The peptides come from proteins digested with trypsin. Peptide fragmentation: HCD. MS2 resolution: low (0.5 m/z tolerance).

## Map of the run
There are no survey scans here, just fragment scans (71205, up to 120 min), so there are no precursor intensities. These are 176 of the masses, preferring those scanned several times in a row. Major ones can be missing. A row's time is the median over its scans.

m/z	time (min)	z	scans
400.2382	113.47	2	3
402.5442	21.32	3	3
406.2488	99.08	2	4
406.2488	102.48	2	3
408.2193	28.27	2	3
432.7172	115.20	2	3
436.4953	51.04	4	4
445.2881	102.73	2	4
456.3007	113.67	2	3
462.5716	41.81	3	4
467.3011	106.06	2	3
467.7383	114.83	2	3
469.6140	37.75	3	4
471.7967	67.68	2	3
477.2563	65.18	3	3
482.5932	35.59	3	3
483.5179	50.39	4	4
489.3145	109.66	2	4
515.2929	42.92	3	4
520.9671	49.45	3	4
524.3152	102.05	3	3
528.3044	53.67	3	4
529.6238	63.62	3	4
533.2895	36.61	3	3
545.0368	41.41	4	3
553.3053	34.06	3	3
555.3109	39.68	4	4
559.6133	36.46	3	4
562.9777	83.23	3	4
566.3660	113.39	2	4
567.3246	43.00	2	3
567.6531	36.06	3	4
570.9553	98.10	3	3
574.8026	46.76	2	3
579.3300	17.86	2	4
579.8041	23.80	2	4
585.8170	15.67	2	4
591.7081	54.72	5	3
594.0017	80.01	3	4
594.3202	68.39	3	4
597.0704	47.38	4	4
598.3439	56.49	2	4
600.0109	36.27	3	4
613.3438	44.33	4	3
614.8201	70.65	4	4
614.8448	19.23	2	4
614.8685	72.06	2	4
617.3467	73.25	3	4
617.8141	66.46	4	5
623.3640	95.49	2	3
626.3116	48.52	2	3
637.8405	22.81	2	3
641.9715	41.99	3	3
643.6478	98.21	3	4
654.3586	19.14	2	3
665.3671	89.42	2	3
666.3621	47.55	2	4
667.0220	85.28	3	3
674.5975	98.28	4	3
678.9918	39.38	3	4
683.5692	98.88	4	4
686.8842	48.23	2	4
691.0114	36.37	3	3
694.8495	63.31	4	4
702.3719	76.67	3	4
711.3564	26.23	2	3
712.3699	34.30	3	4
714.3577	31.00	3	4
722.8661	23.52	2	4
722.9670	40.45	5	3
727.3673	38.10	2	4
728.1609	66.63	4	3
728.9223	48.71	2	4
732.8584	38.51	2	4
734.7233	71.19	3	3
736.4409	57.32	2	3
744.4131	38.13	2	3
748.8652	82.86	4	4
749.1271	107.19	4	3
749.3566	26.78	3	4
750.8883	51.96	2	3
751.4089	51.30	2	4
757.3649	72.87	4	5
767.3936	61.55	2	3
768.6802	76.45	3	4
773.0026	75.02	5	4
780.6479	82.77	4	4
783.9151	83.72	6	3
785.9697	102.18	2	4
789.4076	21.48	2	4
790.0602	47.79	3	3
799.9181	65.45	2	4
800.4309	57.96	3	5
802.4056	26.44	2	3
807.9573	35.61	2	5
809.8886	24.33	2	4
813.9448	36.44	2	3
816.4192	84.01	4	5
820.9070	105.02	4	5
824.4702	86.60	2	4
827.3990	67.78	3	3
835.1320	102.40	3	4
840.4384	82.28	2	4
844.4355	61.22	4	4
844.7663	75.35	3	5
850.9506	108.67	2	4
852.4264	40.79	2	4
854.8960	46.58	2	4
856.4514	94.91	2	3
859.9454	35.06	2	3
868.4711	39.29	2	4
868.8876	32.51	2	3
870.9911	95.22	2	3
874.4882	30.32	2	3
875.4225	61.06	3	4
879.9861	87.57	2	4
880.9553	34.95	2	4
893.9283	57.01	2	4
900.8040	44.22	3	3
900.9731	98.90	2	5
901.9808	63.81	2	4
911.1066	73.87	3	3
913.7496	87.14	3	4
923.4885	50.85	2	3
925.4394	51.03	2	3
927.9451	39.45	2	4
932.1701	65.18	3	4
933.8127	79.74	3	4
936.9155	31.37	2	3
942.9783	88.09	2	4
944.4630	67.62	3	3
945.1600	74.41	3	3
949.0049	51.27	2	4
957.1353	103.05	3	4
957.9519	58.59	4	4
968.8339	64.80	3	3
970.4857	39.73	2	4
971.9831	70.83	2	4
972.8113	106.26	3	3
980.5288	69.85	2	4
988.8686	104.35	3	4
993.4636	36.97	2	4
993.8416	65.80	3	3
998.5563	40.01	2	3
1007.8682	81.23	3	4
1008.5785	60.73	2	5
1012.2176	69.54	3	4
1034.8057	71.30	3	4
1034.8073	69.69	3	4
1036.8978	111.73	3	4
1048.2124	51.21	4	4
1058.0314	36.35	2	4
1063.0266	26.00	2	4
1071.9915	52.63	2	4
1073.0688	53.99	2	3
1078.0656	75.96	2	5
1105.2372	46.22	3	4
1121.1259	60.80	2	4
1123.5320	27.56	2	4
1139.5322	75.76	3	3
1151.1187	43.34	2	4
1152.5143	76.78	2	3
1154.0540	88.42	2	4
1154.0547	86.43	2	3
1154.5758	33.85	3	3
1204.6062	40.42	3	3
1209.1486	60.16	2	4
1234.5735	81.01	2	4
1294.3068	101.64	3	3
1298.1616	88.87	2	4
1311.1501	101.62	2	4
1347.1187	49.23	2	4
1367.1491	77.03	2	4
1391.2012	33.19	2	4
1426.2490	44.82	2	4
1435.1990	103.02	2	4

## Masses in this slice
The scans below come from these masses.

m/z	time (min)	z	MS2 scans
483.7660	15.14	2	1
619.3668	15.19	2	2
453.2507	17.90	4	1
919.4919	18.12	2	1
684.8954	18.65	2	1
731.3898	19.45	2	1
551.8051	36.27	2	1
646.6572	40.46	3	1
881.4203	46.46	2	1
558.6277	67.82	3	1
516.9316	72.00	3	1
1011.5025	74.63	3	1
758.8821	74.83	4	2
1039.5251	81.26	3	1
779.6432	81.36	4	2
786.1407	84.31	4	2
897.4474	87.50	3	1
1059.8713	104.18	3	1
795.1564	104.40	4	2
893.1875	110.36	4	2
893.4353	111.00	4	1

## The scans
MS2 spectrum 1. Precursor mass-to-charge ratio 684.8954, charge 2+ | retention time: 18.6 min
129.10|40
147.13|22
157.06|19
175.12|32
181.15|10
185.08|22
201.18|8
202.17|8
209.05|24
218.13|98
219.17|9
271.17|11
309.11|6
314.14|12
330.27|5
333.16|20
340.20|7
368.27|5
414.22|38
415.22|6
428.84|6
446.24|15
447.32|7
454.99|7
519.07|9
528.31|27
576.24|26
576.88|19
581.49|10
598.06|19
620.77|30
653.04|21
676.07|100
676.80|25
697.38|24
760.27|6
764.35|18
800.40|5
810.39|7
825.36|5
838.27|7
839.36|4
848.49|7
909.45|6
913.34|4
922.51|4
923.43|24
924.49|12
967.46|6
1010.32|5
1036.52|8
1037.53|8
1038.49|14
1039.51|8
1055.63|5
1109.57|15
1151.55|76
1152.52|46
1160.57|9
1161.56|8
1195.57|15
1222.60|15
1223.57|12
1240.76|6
Peak annotations: 147.13 y1 +K; 218.13 y2 +A; 333.16 y3 +D; 446.24 y4 +L; 800.40 y7 +KPE; 1055.63 y9 +VR; 528.31 y9++; 185.08 b2 +IA; 314.14 b3 +E; 697.38 b6 +VRK; 923.43 b8 +PE; 1036.52 b9 +L; 1151.55 b10 +D; 576.24 b10++; 1222.60 b11 +A; 129.10 y1-H2O; 201.18 y2-NH3; 1038.49 y9-NH3; 157.06 a2; 676.07 parent-H2O++; 676.80 parent-NH3++; 924.49 b8 isotope; 1039.51 y9-NH3 isotope; 1152.52 b10 isotope; 1223.57 b11 isotope
Best hit: IAEVRKPELDAK, confident, 99%

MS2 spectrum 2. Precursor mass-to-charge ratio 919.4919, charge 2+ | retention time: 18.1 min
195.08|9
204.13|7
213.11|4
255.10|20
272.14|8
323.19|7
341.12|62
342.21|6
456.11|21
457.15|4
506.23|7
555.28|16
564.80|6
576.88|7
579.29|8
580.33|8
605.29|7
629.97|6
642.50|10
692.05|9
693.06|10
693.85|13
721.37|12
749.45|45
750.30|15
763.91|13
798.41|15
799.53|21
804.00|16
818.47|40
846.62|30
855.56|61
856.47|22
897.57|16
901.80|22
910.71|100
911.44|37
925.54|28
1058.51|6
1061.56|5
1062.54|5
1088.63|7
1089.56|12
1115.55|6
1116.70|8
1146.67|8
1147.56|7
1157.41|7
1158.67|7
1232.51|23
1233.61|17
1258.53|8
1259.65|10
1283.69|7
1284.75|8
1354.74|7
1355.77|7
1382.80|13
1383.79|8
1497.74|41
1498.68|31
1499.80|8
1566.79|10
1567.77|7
Peak annotations: 204.13 y2 +GK; 456.11 y4 +DH; 555.28 y5 +V; 749.45 y7 +GH; 1233.61 y12; 1566.79 y15 +PHV; 272.14 b2 +TK[+42.0106]; 506.23 b4 +PH; 605.29 b5 +V; 818.47 b7 +NV; 1089.56 b10 +GTI; 1146.67 b11 +G; 1283.69 b12 +H; 642.50 b12++; 1382.80 b13 +V; 692.05 b13++; 1497.74 b14 +D; 846.62 b16++ +HG; 323.19 y3-H2O; 255.10 b2-NH3; 1061.56 a10; 1354.74 a13; 341.12 y3 or a3; 910.71 parent-H2O++; 911.44 parent-NH3++; 457.15 y4 isotope; 750.30 y7 isotope; 1147.56 b11 isotope; 1383.79 b13 isotope; 1498.68 b14 isotope; 1567.77 y15 isotope
Best hit: TK[+42.0106]PHVNVGTIGHVDHGK, possible, 60%; [+42.0106]-TKPHVNVGTIGHVDHGK, unlikely, 25%
The doubt is over which residue is modified.

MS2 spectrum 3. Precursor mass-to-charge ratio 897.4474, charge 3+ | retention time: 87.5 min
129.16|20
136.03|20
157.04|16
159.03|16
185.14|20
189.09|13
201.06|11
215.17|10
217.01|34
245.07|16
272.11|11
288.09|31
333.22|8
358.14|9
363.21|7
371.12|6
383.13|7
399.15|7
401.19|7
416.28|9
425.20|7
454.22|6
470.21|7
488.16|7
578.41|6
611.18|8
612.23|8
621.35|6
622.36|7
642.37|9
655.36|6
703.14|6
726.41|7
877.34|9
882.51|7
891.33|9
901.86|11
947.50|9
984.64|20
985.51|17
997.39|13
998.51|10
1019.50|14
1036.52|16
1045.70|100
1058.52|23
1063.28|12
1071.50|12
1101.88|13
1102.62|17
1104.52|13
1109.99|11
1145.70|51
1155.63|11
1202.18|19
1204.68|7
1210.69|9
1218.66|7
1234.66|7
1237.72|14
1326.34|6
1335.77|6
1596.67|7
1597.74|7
Peak annotations: 333.22 y2 +WK; 703.14 y5 +QEL; 877.34 y7 +SS; 1234.66 y10 +LED; 1335.77 y11 +T; 997.39 y16++; 1045.70 y17++ +P; 1101.88 y18++ +L; 1145.70 y19++ +S; 1202.18 y20++ +L; 1237.72 y21++ +A; 217.01 b2 +SE; 288.09 b3 +A; 401.19 b4 +L; 201.06 b4++; 488.16 b5 +S; 1058.52 b19++; 129.16 y1-H2O; 1104.52 y9-NH3; 383.13 b4-H2O; 470.21 b5-H2O; 189.09 a2; 1036.52 b10-H2O or y17-H2O++; 159.03 immonium W
Best hit: SEALSLPTVRDWTLEDSSQELWK, confident, 99%

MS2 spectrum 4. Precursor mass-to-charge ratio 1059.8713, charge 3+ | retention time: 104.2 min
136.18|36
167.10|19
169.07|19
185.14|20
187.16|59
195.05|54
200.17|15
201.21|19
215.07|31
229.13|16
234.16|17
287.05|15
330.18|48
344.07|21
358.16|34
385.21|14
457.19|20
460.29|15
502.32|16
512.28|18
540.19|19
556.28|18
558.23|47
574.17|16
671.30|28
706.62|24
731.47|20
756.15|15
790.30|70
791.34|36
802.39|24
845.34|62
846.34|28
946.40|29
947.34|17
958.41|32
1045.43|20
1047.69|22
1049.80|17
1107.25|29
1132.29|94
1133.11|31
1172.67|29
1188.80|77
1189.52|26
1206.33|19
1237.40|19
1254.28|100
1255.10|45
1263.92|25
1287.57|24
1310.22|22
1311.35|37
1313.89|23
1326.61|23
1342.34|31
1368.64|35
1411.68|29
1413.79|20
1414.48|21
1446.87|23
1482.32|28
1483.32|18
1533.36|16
Peak annotations: 556.28 y4; 790.30 y6 +PH; 1132.29 y19++; 1188.80 y20++ +L; 1254.28 y21++ +M; 1368.64 y23++ +DI; 1482.32 y25++ +DL; 215.07 b2 +TL; 330.18 b3 +D; 558.23 b5 +LD; 671.30 b6 +I; 731.47 b13++; 845.34 b15++ +IN; 540.19 b5-H2O; 187.16 a2; 802.39 b7 or y13++; 136.18 immonium Y; 791.34 y6 isotope
Best hit: TLDLDIMLFGNEVINTERLTVPHYDMK, probable, 90%

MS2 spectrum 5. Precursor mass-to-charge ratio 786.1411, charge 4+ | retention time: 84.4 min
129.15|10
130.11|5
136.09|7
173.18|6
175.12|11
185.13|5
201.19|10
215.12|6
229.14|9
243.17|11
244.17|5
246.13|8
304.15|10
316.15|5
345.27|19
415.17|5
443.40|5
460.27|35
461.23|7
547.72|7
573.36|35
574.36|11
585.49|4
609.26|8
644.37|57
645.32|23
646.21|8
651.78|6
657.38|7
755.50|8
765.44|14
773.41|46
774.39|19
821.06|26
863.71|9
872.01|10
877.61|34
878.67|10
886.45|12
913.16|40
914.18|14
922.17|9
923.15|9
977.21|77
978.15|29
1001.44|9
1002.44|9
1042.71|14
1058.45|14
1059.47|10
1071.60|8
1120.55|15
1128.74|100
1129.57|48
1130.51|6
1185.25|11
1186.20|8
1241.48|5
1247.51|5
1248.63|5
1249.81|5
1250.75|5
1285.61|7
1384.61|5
Peak annotations: 175.12 y1 +R; 246.13 y2 +A; 345.27 y3 +V; 173.18 y3++; 460.27 y4 +D; 573.36 y5 +I; 644.37 y6 +A; 773.41 y7 +E; 1001.44 y9 +DL; 1058.45 y10 +G; 316.15 b2 +WE; 1247.51 b10; 1384.61 b11 +H; 821.06 b13++ +QQ; 877.61 b14++ +L; 913.16 b15++ +A; 609.26 b15+++; 977.21 b16++ +Q; 1042.71 b17++ +M; 1128.74 b19++ +GD; 1185.25 b20++ +L; 1249.81 b21++ +E; 1285.61 b22++ +A; 229.14 y2-NH3; 755.50 y7-H2O; 886.45 y8 or b7-H2O; 461.23 y4 isotope; 574.36 y5 isotope; 645.32 y6 isotope; 774.39 y7 isotope; 1059.47 y10 isotope; 1248.63 b10 isotope
Best hit: WEFIRDGETIHQQLAQMGDLEAIDVAR, confident, 99%

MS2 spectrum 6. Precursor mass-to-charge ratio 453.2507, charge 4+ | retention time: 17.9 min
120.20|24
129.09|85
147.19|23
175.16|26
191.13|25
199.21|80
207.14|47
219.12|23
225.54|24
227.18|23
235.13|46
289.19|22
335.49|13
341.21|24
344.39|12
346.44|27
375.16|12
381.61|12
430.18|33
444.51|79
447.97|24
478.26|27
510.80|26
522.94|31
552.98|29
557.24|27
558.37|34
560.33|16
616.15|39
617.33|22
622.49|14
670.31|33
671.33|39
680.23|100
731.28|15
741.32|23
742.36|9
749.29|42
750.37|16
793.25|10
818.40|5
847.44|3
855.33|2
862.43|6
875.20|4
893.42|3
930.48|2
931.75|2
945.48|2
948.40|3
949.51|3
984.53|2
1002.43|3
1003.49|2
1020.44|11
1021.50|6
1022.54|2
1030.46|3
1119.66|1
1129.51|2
Peak annotations: 147.19 y1 +K; 749.29 y7; 375.16 y7++; 862.43 y8 +I; 1020.44 y10 +GT; 510.80 y10++; 1119.66 y11 +V; 478.26 b4; 289.19 b5++ +V; 346.44 b6++ +N; 847.44 b8 +VG; 948.40 b9 +T; 129.09 y1-H2O; 731.28 y7-H2O; 945.48 y9-H2O; 1002.43 y10-H2O; 227.18 b2-NH3; 341.21 y3 or b3; 750.37 y7 isotope; 1003.49 y10-H2O isotope; 1021.50 y10 isotope
Best hit: TK[+14.0157]PHVNVGTIGHVDHGK, probable, 85%; anything else, unlikely, 15%

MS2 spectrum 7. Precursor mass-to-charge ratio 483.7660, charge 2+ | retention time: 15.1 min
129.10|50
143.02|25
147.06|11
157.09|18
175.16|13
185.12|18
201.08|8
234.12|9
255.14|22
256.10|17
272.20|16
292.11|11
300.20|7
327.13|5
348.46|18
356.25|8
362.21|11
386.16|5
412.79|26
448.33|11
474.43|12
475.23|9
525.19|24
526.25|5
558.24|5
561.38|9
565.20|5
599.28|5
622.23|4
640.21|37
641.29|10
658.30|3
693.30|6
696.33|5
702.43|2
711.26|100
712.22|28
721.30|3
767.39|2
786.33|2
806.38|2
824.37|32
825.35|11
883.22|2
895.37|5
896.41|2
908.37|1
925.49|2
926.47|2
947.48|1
Peak annotations: 147.06 y1 +K; 234.12 y2 +S; 362.21 y3 +K; 525.19 y4 +Y; 640.21 y5 +D; 711.26 y6 +A; 356.25 y6++; 824.37 y7 +I; 412.79 y7++; 895.37 y8 +A; 448.33 y8++; 143.02 b2 +AA; 256.10 b3 +I; 327.13 b4 +A; 129.10 y1-H2O; 622.23 y5-H2O; 693.30 y6-H2O; 806.38 y7-H2O; 526.25 y4 isotope; 641.29 y5 isotope; 712.22 y6 isotope; 825.35 y7 isotope; 896.41 y8 isotope
Best hit: AAIADYKSK, confident, 99%

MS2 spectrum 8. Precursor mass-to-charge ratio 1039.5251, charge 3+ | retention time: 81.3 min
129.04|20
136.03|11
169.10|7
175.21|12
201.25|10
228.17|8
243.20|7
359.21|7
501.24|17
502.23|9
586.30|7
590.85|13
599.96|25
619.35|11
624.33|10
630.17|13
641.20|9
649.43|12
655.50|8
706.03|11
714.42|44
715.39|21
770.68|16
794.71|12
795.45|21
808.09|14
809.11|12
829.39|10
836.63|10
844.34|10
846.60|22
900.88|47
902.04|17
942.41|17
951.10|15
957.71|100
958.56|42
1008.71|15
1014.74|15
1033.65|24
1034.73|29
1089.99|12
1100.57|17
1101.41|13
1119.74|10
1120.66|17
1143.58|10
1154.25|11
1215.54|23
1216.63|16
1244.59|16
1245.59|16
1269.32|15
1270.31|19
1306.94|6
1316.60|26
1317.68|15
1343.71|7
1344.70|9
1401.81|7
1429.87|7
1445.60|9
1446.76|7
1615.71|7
Peak annotations: 175.21 y1 +R; 359.21 y3 +AI; 714.42 y6 +PEE; 829.39 y7 +D; 942.41 y8 +I; 1100.57 y10 +GT; 1215.54 y11 +N[+0.9840]; 1316.60 y12 +T; 1445.60 y13 +E; 599.96 b10++; 649.43 b11++ +V; 706.03 b12++ +I; 770.68 b13++ +E; 951.10 b16++ +MET; 1008.71 b17++ +N[+0.9840]; 844.34 y15-H2O++; 586.30 a5; 900.88 b15++ or y16-H2O++; 715.39 y6 isotope; 1101.41 y10 isotope; 1216.63 y11 isotope; 1317.68 y12 isotope; 1446.76 y13 isotope
Best hit: VEQRTDLDKLVIEMETN[+0.9840]GTIDPEEAIR as its M+1 isotope, probable, 90%

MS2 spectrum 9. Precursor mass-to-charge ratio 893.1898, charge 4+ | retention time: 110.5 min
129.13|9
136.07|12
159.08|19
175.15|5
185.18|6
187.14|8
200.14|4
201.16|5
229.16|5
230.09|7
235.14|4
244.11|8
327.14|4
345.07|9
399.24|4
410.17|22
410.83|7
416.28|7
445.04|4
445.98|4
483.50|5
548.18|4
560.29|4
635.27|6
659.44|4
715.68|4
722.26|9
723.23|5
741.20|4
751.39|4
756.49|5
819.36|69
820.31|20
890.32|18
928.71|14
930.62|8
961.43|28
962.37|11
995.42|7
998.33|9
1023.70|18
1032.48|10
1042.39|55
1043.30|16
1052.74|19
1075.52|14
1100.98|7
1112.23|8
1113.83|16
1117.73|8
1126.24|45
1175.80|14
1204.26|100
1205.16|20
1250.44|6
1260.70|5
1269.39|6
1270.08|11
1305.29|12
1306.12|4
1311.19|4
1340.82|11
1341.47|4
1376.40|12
Peak annotations: 175.15 y1 +R; 635.27 y7; 722.26 y8 +S; 819.36 y9 +P; 410.17 y9++; 890.32 y10 +A; 961.43 y11 +A; 1032.48 y12 +A; 756.49 b14++; 995.42 b18++; 1052.74 b20++ +GG; 1126.24 b21++ +F; 1175.80 b22++ +V; 1204.26 b23++ +G; 1270.08 b24++ +M; 1305.29 b25++ +A; 1340.82 b26++ +A; 1376.40 b27++ +A; 998.33 b30+++ +PSG; 244.11 y2-H2O; 560.29 y6-H2O; 1260.70 b24-H2O++; 723.23 y8 isotope; 820.31 y9 isotope; 962.37 y11 isotope
Best hit: EIIDSRGNPTVEAEVHLEGGFVGMAAAPSGASTGSR, probable, 90%

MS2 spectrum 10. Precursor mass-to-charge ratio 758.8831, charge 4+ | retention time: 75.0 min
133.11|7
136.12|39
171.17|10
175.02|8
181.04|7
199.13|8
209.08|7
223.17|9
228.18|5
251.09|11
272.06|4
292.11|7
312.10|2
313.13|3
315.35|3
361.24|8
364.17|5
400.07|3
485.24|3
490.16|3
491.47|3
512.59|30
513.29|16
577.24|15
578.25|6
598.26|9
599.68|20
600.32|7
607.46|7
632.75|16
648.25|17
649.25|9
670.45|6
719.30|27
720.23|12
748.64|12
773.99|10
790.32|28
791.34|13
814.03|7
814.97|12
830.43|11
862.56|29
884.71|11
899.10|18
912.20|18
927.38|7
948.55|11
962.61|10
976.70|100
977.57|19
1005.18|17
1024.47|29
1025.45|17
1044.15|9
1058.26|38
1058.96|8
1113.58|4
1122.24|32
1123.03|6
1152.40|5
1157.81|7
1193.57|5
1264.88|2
Peak annotations: 175.02 y1 +R; 361.24 y2 +W; 181.04 y2++; 490.16 y3 +E; 577.24 y4 +S; 648.25 y5 +A; 719.30 y6 +A; 790.32 y7 +A; 670.45 b7; 862.56 b16++; 912.20 b17++ +V; 976.70 b18++ +E; 1058.26 b19++ +Y; 1122.24 b20++ +Q; 1157.81 b21++ +A; 513.29 a6 or b14+++; 748.64 y13++ or b20+++; 136.12 immonium Y; 578.25 y4 isotope; 649.25 y5 isotope; 720.23 y6 isotope; 791.34 y7 isotope
Best hit: LAELGGERLLDRVDADVEYQAAASEWR, confident, 99%

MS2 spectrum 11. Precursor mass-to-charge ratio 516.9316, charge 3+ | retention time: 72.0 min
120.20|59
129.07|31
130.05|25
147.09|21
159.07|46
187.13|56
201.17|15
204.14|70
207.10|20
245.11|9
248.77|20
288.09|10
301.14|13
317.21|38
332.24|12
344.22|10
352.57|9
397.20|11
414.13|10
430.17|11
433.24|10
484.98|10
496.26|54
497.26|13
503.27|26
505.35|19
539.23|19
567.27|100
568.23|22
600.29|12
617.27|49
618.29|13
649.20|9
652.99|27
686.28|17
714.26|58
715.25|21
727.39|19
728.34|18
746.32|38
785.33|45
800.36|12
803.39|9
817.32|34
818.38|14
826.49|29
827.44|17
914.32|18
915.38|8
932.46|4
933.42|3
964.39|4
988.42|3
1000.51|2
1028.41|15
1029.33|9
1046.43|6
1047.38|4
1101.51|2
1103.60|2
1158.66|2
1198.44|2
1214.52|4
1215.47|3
Peak annotations: 147.09 y1 +K; 204.14 y2 +G; 317.21 y3 +L; 503.27 y4 +W; 617.27 y5 +N; 746.32 y6 +E; 817.32 y7 +A; 964.39 y8 +F; 652.99 y11++ +IRA; 245.11 b2 +ED; 803.39 b7; 932.46 b8 +E; 1046.43 b9 +N; 129.07 y1-H2O; 187.13 y2-NH3; 600.29 y5-NH3; 800.36 y7-NH3; 496.26 b4-H2O; 567.27 b5-H2O; 785.33 b7-H2O; 1028.41 b9-H2O; 1214.52 b10-H2O; 120.20 immonium F; 159.07 immonium W; 618.29 y5 isotope; 818.38 y7 isotope; 933.42 b8 isotope; 1029.33 b9-H2O isotope; 1047.38 b9 isotope
Best hit: EDIRAFAENWLGK, confident, 99%

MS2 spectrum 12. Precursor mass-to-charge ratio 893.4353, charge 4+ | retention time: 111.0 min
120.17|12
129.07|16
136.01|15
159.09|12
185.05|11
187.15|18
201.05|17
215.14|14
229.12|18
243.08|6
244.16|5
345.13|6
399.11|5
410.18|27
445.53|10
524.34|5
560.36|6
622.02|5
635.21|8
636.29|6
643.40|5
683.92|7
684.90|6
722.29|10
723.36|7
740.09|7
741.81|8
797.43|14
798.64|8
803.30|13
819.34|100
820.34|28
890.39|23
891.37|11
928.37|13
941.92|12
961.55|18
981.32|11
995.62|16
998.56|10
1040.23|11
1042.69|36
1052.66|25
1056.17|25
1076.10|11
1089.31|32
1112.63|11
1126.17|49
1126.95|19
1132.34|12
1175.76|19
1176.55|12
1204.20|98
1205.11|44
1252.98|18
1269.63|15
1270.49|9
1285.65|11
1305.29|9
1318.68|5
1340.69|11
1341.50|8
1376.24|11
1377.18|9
Peak annotations: 635.21 y7; 722.29 y8 +S; 819.34 y9 +P; 410.18 y9++; 890.39 y10 +A; 961.55 y11 +A; 243.08 b2 +EI; 995.62 b18++; 1052.66 b20++ +GG; 1126.17 b21++ +F; 1175.76 b22++ +V; 1204.20 b23++ +G; 803.30 b23+++; 1269.63 b24++ +M; 1305.29 b25++ +A; 1340.69 b26++ +A; 1376.24 b27++ +A; 560.36 y6-H2O; 1285.65 y27-H2O++; 215.14 a2; 120.17 immonium F; 820.34 y9 isotope; 891.37 y10 isotope
Best hit: EIIDSRGNPTVEAEVHLEGGFVGMAAAPSGASTGSR as its M+1 isotope, probable, 85%; anything else, unlikely, 15%

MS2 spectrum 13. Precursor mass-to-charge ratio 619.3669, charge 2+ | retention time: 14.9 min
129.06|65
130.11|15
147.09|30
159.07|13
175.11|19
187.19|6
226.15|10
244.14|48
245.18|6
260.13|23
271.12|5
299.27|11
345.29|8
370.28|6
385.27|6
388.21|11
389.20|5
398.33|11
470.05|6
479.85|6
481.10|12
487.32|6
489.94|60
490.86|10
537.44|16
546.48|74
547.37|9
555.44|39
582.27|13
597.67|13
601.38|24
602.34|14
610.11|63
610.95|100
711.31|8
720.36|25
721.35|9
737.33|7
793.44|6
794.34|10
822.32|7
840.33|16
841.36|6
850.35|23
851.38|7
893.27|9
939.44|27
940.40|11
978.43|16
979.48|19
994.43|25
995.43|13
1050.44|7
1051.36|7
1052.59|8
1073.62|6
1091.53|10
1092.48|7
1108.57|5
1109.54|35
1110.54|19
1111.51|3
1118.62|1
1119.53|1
Peak annotations: 147.09 y1 +K; 260.13 y2 +I; 388.21 y3 +K; 582.27 y5 +GH; 711.31 y6 +E; 840.33 y7 +E; 939.44 y8 +V; 1052.59 y9 +I; 1109.54 y10 +G; 555.44 y10++; 299.27 b3 +KGI; 398.33 b4 +V; 850.35 b8; 978.43 b9 +K; 489.94 b9++; 1091.53 b10 +I; 129.06 y1-H2O; 1073.62 b10-H2O; 271.12 a3; 546.48 b10++ or y10-H2O++; 610.11 parent-H2O++; 841.36 y7 isotope; 851.38 b8 isotope; 940.40 y8 isotope; 1110.54 y10 isotope
Best hit: KGIVEEGHKIK, confident, 99%

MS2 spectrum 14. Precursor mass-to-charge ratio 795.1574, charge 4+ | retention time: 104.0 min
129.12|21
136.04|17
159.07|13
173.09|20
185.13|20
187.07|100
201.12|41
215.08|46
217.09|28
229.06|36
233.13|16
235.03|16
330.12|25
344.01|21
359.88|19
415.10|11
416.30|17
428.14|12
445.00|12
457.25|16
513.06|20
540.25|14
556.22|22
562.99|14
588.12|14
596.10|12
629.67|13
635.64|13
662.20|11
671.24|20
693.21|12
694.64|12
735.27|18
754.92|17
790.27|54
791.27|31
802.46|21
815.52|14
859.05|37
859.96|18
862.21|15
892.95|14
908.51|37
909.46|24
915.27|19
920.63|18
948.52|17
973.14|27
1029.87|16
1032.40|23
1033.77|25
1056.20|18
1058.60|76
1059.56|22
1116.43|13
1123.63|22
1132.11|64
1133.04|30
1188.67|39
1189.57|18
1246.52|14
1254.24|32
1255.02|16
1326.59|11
Same neutral mass as scan 4, at another charge and at about the same time. Shared peaks include that scan's b2, b3, b6, y4, y6, y19++, y20++ and y21++.
Peak annotations: 556.22 y4; 693.21 y5 +H; 790.27 y6 +P; 859.05 y14++; 908.51 y15++ +V; 973.14 y16++ +E; 1058.60 y18++ +GN; 1132.11 y19++ +F; 1188.67 y20++ +L; 1254.24 y21++ +M; 215.08 b2 +TL; 330.12 b3 +D; 671.24 b6 +LDI; 129.12 y1-H2O; 540.25 b5-H2O; 187.07 a2; 802.46 b7 or y13++; 136.04 immonium Y; 791.27 y6 isotope
Best hit: TLDLDIMLFGNEVINTERLTVPHYDMK, confident, 99%

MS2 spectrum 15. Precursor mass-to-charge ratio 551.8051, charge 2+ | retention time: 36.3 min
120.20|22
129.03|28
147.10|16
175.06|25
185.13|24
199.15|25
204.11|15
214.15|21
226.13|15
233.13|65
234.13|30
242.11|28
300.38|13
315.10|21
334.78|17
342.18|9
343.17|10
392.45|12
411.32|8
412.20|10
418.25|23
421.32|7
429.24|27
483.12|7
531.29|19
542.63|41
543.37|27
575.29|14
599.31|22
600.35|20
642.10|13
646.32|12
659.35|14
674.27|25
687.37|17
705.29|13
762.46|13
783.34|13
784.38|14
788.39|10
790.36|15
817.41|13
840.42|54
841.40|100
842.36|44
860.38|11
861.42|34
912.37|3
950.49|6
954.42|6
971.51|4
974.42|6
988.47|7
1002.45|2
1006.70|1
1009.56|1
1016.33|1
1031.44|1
Peak annotations: 175.06 y1 +R; 418.25 y4 +GVS; 531.29 y5 +L; 659.35 y6 +Q; 790.36 y7 +M; 861.42 y8 +A; 974.42 y9 +L; 242.11 b2 +QL; 841.40 b8; 343.17 y3-H2O; 214.15 a2; 542.63 parent-H2O++; 842.36 b8 isotope
Best hit: QLAMQLGVSR, confident, 99%

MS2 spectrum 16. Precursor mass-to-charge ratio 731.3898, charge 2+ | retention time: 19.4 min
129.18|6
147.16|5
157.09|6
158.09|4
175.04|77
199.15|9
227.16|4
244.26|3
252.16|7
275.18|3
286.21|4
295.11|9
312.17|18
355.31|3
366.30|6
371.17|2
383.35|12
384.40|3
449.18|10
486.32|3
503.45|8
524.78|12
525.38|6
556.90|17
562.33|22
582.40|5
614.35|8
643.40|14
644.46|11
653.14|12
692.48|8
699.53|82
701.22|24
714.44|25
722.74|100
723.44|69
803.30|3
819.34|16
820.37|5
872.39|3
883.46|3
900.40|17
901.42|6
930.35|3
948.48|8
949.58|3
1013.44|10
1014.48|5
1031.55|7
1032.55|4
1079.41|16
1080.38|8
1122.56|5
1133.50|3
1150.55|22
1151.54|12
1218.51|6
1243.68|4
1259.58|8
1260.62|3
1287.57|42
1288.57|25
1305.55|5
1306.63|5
Peak annotations: 175.04 y1 +R; 312.17 y2 +H; 449.18 y3 +H; 562.33 y4 +L; 819.34 y6 +QE; 948.48 y7 +E; 1079.41 y8 +M; 227.16 b2 +LL; 383.35 b3 +R; 643.40 b5 +ME; 900.40 b7 +QE; 1013.44 b8 +L; 1150.55 b9 +H; 1287.57 b10 +H; 157.09 y1-H2O; 295.11 y2-NH3; 930.35 y7-H2O; 1218.51 y9-NH3; 366.30 b3-NH3; 883.46 b7-NH3; 1133.50 b9-NH3; 199.15 a2; 355.31 a3; 486.32 a4; 872.39 a7; 1122.56 a9; 1259.58 a10; 722.74 parent-H2O++; 384.40 b3 isotope; 820.37 y6 isotope; 901.42 b7 isotope; 949.58 y7 isotope; 1014.48 b8 isotope; 1080.38 y8 isotope; 1151.54 b9 isotope; 1288.57 b10 isotope
Best hit: LLRMEQELHHR, confident, 99%

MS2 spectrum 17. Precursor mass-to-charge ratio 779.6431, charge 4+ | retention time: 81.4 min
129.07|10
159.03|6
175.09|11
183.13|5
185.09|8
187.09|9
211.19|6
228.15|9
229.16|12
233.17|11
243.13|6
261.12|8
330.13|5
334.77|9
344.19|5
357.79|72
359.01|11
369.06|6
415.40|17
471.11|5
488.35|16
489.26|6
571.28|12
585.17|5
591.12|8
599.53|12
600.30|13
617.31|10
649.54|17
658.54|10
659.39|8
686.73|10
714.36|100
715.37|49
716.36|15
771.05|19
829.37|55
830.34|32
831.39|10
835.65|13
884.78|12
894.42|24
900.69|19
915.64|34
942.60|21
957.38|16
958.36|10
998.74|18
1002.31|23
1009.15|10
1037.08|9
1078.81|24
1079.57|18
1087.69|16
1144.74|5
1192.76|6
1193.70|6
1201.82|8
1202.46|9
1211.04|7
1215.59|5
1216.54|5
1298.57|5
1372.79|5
Peak annotations: 175.09 y1 +R; 488.35 y4 +EAI; 617.31 y5 +E; 714.36 y6 +P; 357.79 y6++; 829.37 y7 +D; 415.40 y7++; 942.60 y8 +I; 1215.59 y11 +N[+0.9840]GT; 229.16 b2 +VE; 957.38 b8; 649.54 b11++ +KLV; 900.69 b15++; 1037.08 b18++ +TN[+0.9840]G; 1087.69 b19++ +T; 1201.82 b21++ +ID; 1298.57 y12-H2O; 211.19 b2-H2O; 1078.81 b19-H2O++; 1192.76 b21-H2O++; 600.30 y5-NH3 or b10++; 489.26 y4 isotope; 715.37 y6 isotope; 830.34 y7 isotope; 958.36 b8 isotope; 1216.54 y11 isotope
Best hit: VEQRTDLDKLVIEMETN[+0.9840]GTIDPEEAIR, probable, 90%

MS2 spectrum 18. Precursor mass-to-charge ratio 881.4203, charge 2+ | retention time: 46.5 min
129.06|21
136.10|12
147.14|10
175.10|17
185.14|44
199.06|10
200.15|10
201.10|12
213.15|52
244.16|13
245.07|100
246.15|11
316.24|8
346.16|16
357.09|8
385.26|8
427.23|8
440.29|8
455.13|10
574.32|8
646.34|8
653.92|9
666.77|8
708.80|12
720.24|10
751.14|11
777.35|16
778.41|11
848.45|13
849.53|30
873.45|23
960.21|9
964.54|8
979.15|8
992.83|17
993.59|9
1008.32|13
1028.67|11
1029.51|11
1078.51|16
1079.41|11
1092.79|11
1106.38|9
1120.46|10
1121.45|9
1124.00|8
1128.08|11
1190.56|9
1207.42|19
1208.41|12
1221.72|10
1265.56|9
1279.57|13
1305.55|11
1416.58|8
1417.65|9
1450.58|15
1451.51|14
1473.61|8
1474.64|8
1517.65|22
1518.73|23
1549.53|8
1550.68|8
Peak annotations: 245.07 y2 +PE; 346.16 y3 +T; 720.24 y6 +RFA; 777.35 y7 +G; 1078.51 y10 +DAD; 1207.42 y11 +E; 1450.58 y13 +DQ; 1549.53 y14 +V; 213.15 b2 +LV; 427.23 b4 +VD; 1416.58 b13; 708.80 b13++; 1517.65 b14 +T; 185.14 a2; 1079.41 y10 isotope; 1208.41 y11 isotope; 1451.51 y13 isotope; 1518.73 b14 isotope; 1550.68 y14 isotope
Best hit: LVVDQEDADGRFATPE, confident, 98%

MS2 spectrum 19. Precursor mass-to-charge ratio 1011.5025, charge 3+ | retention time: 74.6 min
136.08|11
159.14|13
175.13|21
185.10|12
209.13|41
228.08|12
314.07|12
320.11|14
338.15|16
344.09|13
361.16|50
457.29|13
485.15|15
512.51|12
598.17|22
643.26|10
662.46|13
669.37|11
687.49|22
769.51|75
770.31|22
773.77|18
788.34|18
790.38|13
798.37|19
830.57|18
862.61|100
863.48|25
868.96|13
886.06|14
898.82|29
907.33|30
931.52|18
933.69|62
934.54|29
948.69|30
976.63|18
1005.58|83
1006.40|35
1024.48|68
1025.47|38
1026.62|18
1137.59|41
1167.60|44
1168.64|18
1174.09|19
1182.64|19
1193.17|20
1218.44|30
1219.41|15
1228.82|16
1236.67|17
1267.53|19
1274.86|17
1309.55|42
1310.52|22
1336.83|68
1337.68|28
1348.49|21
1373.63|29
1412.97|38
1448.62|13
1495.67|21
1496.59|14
The same neutral mass as scan 10, in a different charge state and at about the same time. Shared peaks include that scan's b16++, b18++, y1, y2 and y7.
Peak annotations: 175.13 y1 +R; 361.16 y2 +W; 790.38 y7; 1309.55 y11; 1495.67 y13 +AD; 933.69 y16++ +RVD; 907.33 y24+++; 185.10 b2 +LA; 314.07 b3 +E; 1167.60 b11; 662.46 b12++ +R; 769.51 b14++ +VD; 862.61 b16++ +AD; 976.63 b18++ +VE; 1193.17 b22++; 1228.82 b23++ +A; 1336.83 b25++ +SE; 344.09 y2-NH3; 798.37 a8; 1005.58 parent-H2O+++; 136.08 immonium Y; 159.14 immonium W; 1168.64 b11 isotope; 1310.52 y11 isotope; 1496.59 y13 isotope
Best hit: LAELGGERLLDRVDADVEYQAAASEWR, confident, 99%

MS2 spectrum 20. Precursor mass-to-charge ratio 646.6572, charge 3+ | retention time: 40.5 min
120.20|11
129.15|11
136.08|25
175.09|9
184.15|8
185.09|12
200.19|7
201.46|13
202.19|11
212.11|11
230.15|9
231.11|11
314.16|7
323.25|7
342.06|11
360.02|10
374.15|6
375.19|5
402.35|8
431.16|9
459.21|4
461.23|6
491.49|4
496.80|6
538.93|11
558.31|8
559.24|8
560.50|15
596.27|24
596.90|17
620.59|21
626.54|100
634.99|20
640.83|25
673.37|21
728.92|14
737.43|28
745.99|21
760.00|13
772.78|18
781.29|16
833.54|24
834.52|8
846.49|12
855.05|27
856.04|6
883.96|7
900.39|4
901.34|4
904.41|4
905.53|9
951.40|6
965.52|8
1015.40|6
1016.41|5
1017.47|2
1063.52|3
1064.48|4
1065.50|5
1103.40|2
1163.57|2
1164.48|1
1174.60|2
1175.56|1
Peak annotations: 175.09 y1 +R; 402.35 y3 +RA; 323.25 y5++ +QD; 461.23 y7++ +FE; 496.80 y8++ +A; 596.27 y10++ +AQ; 745.99 y12++ +QK[+43.0058]; 781.29 y13++ +A; 855.05 y14++ +F; 905.53 y15++ +T; 230.15 b2 +QT; 904.41 y7-NH3; 212.11 b2-H2O; 431.16 b4-NH3; 558.31 b5-H2O; 760.00 b13-H2O++; 202.19 a2; 559.24 b5-NH3 or b14-H2O+++; 640.83 parent-H2O+++; 120.20 immonium F
Best hit: QTFAQK[+43.0058]AQAFEQDRAR, probable, 90%

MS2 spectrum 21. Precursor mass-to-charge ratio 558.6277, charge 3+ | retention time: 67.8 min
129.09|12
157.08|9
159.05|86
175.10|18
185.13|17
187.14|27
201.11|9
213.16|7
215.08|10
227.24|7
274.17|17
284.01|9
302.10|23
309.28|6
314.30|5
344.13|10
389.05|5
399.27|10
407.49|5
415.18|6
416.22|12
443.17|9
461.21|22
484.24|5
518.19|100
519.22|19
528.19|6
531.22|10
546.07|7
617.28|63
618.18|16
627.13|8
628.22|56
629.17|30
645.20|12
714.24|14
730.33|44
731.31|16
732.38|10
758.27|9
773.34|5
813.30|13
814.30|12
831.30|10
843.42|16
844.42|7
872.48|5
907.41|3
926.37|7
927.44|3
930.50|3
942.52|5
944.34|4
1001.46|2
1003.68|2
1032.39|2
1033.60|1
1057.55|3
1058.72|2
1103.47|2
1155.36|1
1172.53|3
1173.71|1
Peak annotations: 175.10 y1 +R; 461.21 y4 +GQT; 518.19 y5 +G; 730.33 y7 +LV; 843.42 y8 +I; 942.52 y9 +V; 1172.53 y11 +DD; 187.14 b2 +SV; 274.17 b3 +S; 389.05 b4 +D; 831.30 b8; 416.22 b8++; 944.34 b9 +I; 157.08 y1-H2O; 443.17 y4-H2O; 484.24 b5-H2O; 714.24 b7-H2O; 813.30 b8-H2O; 926.37 b9-H2O; 159.05 a2; 617.28 y6 or b6; 519.22 y5 isotope; 731.31 y7 isotope; 844.42 y8 isotope; 927.44 b9-H2O isotope; 1173.71 y11 isotope
Best hit: SVSDIDDVILVGGQTR, confident, 99%

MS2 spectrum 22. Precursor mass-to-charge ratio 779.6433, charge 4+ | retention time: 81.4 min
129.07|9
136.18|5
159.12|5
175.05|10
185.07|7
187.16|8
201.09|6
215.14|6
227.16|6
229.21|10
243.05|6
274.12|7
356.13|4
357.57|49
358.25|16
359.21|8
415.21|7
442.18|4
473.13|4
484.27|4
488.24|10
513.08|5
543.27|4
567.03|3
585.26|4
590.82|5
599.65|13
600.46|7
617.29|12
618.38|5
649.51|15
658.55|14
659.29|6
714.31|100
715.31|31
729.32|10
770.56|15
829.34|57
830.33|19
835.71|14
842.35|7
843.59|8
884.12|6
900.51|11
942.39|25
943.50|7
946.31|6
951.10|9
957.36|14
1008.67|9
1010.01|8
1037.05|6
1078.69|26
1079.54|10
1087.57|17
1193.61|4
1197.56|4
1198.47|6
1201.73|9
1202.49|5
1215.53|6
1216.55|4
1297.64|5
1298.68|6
Same precursor as scan 17 and at about the same time. The peaks in common include that scan's y4, y5, y6, y6++, y7, y7++, y8 and y11.
Peak annotations: 175.05 y1 +R; 488.24 y4 +EAI; 617.29 y5 +E; 714.31 y6 +P; 357.57 y6++; 829.34 y7 +D; 415.21 y7++; 942.39 y8 +I; 1215.53 y11 +N[+0.9840]GT; 229.21 b2 +VE; 729.32 b6; 842.35 b7 +L; 957.36 b8 +D; 543.27 b9++ +K; 1297.64 b11 +LV; 649.51 b11++; 770.56 b13++ +IE; 835.71 b14++ +M; 900.51 b15++ +E; 951.10 b16++ +T; 1008.67 b17++ +N[+0.9840]; 1037.05 b18++ +G; 1087.57 b19++ +T; 1201.73 b21++ +ID; 1197.56 y11-H2O; 1078.69 b19-H2O++; 201.09 a2; 618.38 y5 isotope; 715.31 y6 isotope; 830.33 y7 isotope; 943.50 y8 isotope; 1216.55 y11 isotope
Best hit: VEQRTDLDKLVIEMETN[+0.9840]GTIDPEEAIR, confident, 98%

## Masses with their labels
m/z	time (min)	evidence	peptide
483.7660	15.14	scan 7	AAIADYKSK
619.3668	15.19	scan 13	KGIVEEGHKIK
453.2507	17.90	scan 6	TK[+14.0157]PHVNVGTIGHVDHGK
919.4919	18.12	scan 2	TK[+42.0106]PHVNVGTIGHVDHGK (site uncertain)
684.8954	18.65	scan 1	IAEVRKPELDAK
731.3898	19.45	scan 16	LLRMEQELHHR
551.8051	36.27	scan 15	QLAMQLGVSR
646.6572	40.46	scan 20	QTFAQK[+43.0058]AQAFEQDRAR
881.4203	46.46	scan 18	LVVDQEDADGRFATPE
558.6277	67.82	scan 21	SVSDIDDVILVGGQTR
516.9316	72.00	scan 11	EDIRAFAENWLGK
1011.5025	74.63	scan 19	LAELGGERLLDRVDADVEYQAAASEWR
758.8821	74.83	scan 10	LAELGGERLLDRVDADVEYQAAASEWR
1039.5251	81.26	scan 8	VEQRTDLDKLVIEMETN[+0.9840]GTIDPEEAIR as its M+1 isotope
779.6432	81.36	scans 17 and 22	VEQRTDLDKLVIEMETN[+0.9840]GTIDPEEAIR
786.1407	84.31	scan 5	WEFIRDGETIHQQLAQMGDLEAIDVAR
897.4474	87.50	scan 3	SEALSLPTVRDWTLEDSSQELWK
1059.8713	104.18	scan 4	TLDLDIMLFGNEVINTERLTVPHYDMK
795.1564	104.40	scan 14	TLDLDIMLFGNEVINTERLTVPHYDMK
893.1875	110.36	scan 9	EIIDSRGNPTVEAEVHLEGGFVGMAAAPSGASTGSR
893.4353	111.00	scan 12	EIIDSRGNPTVEAEVHLEGGFVGMAAAPSGASTGSR as its M+1 isotope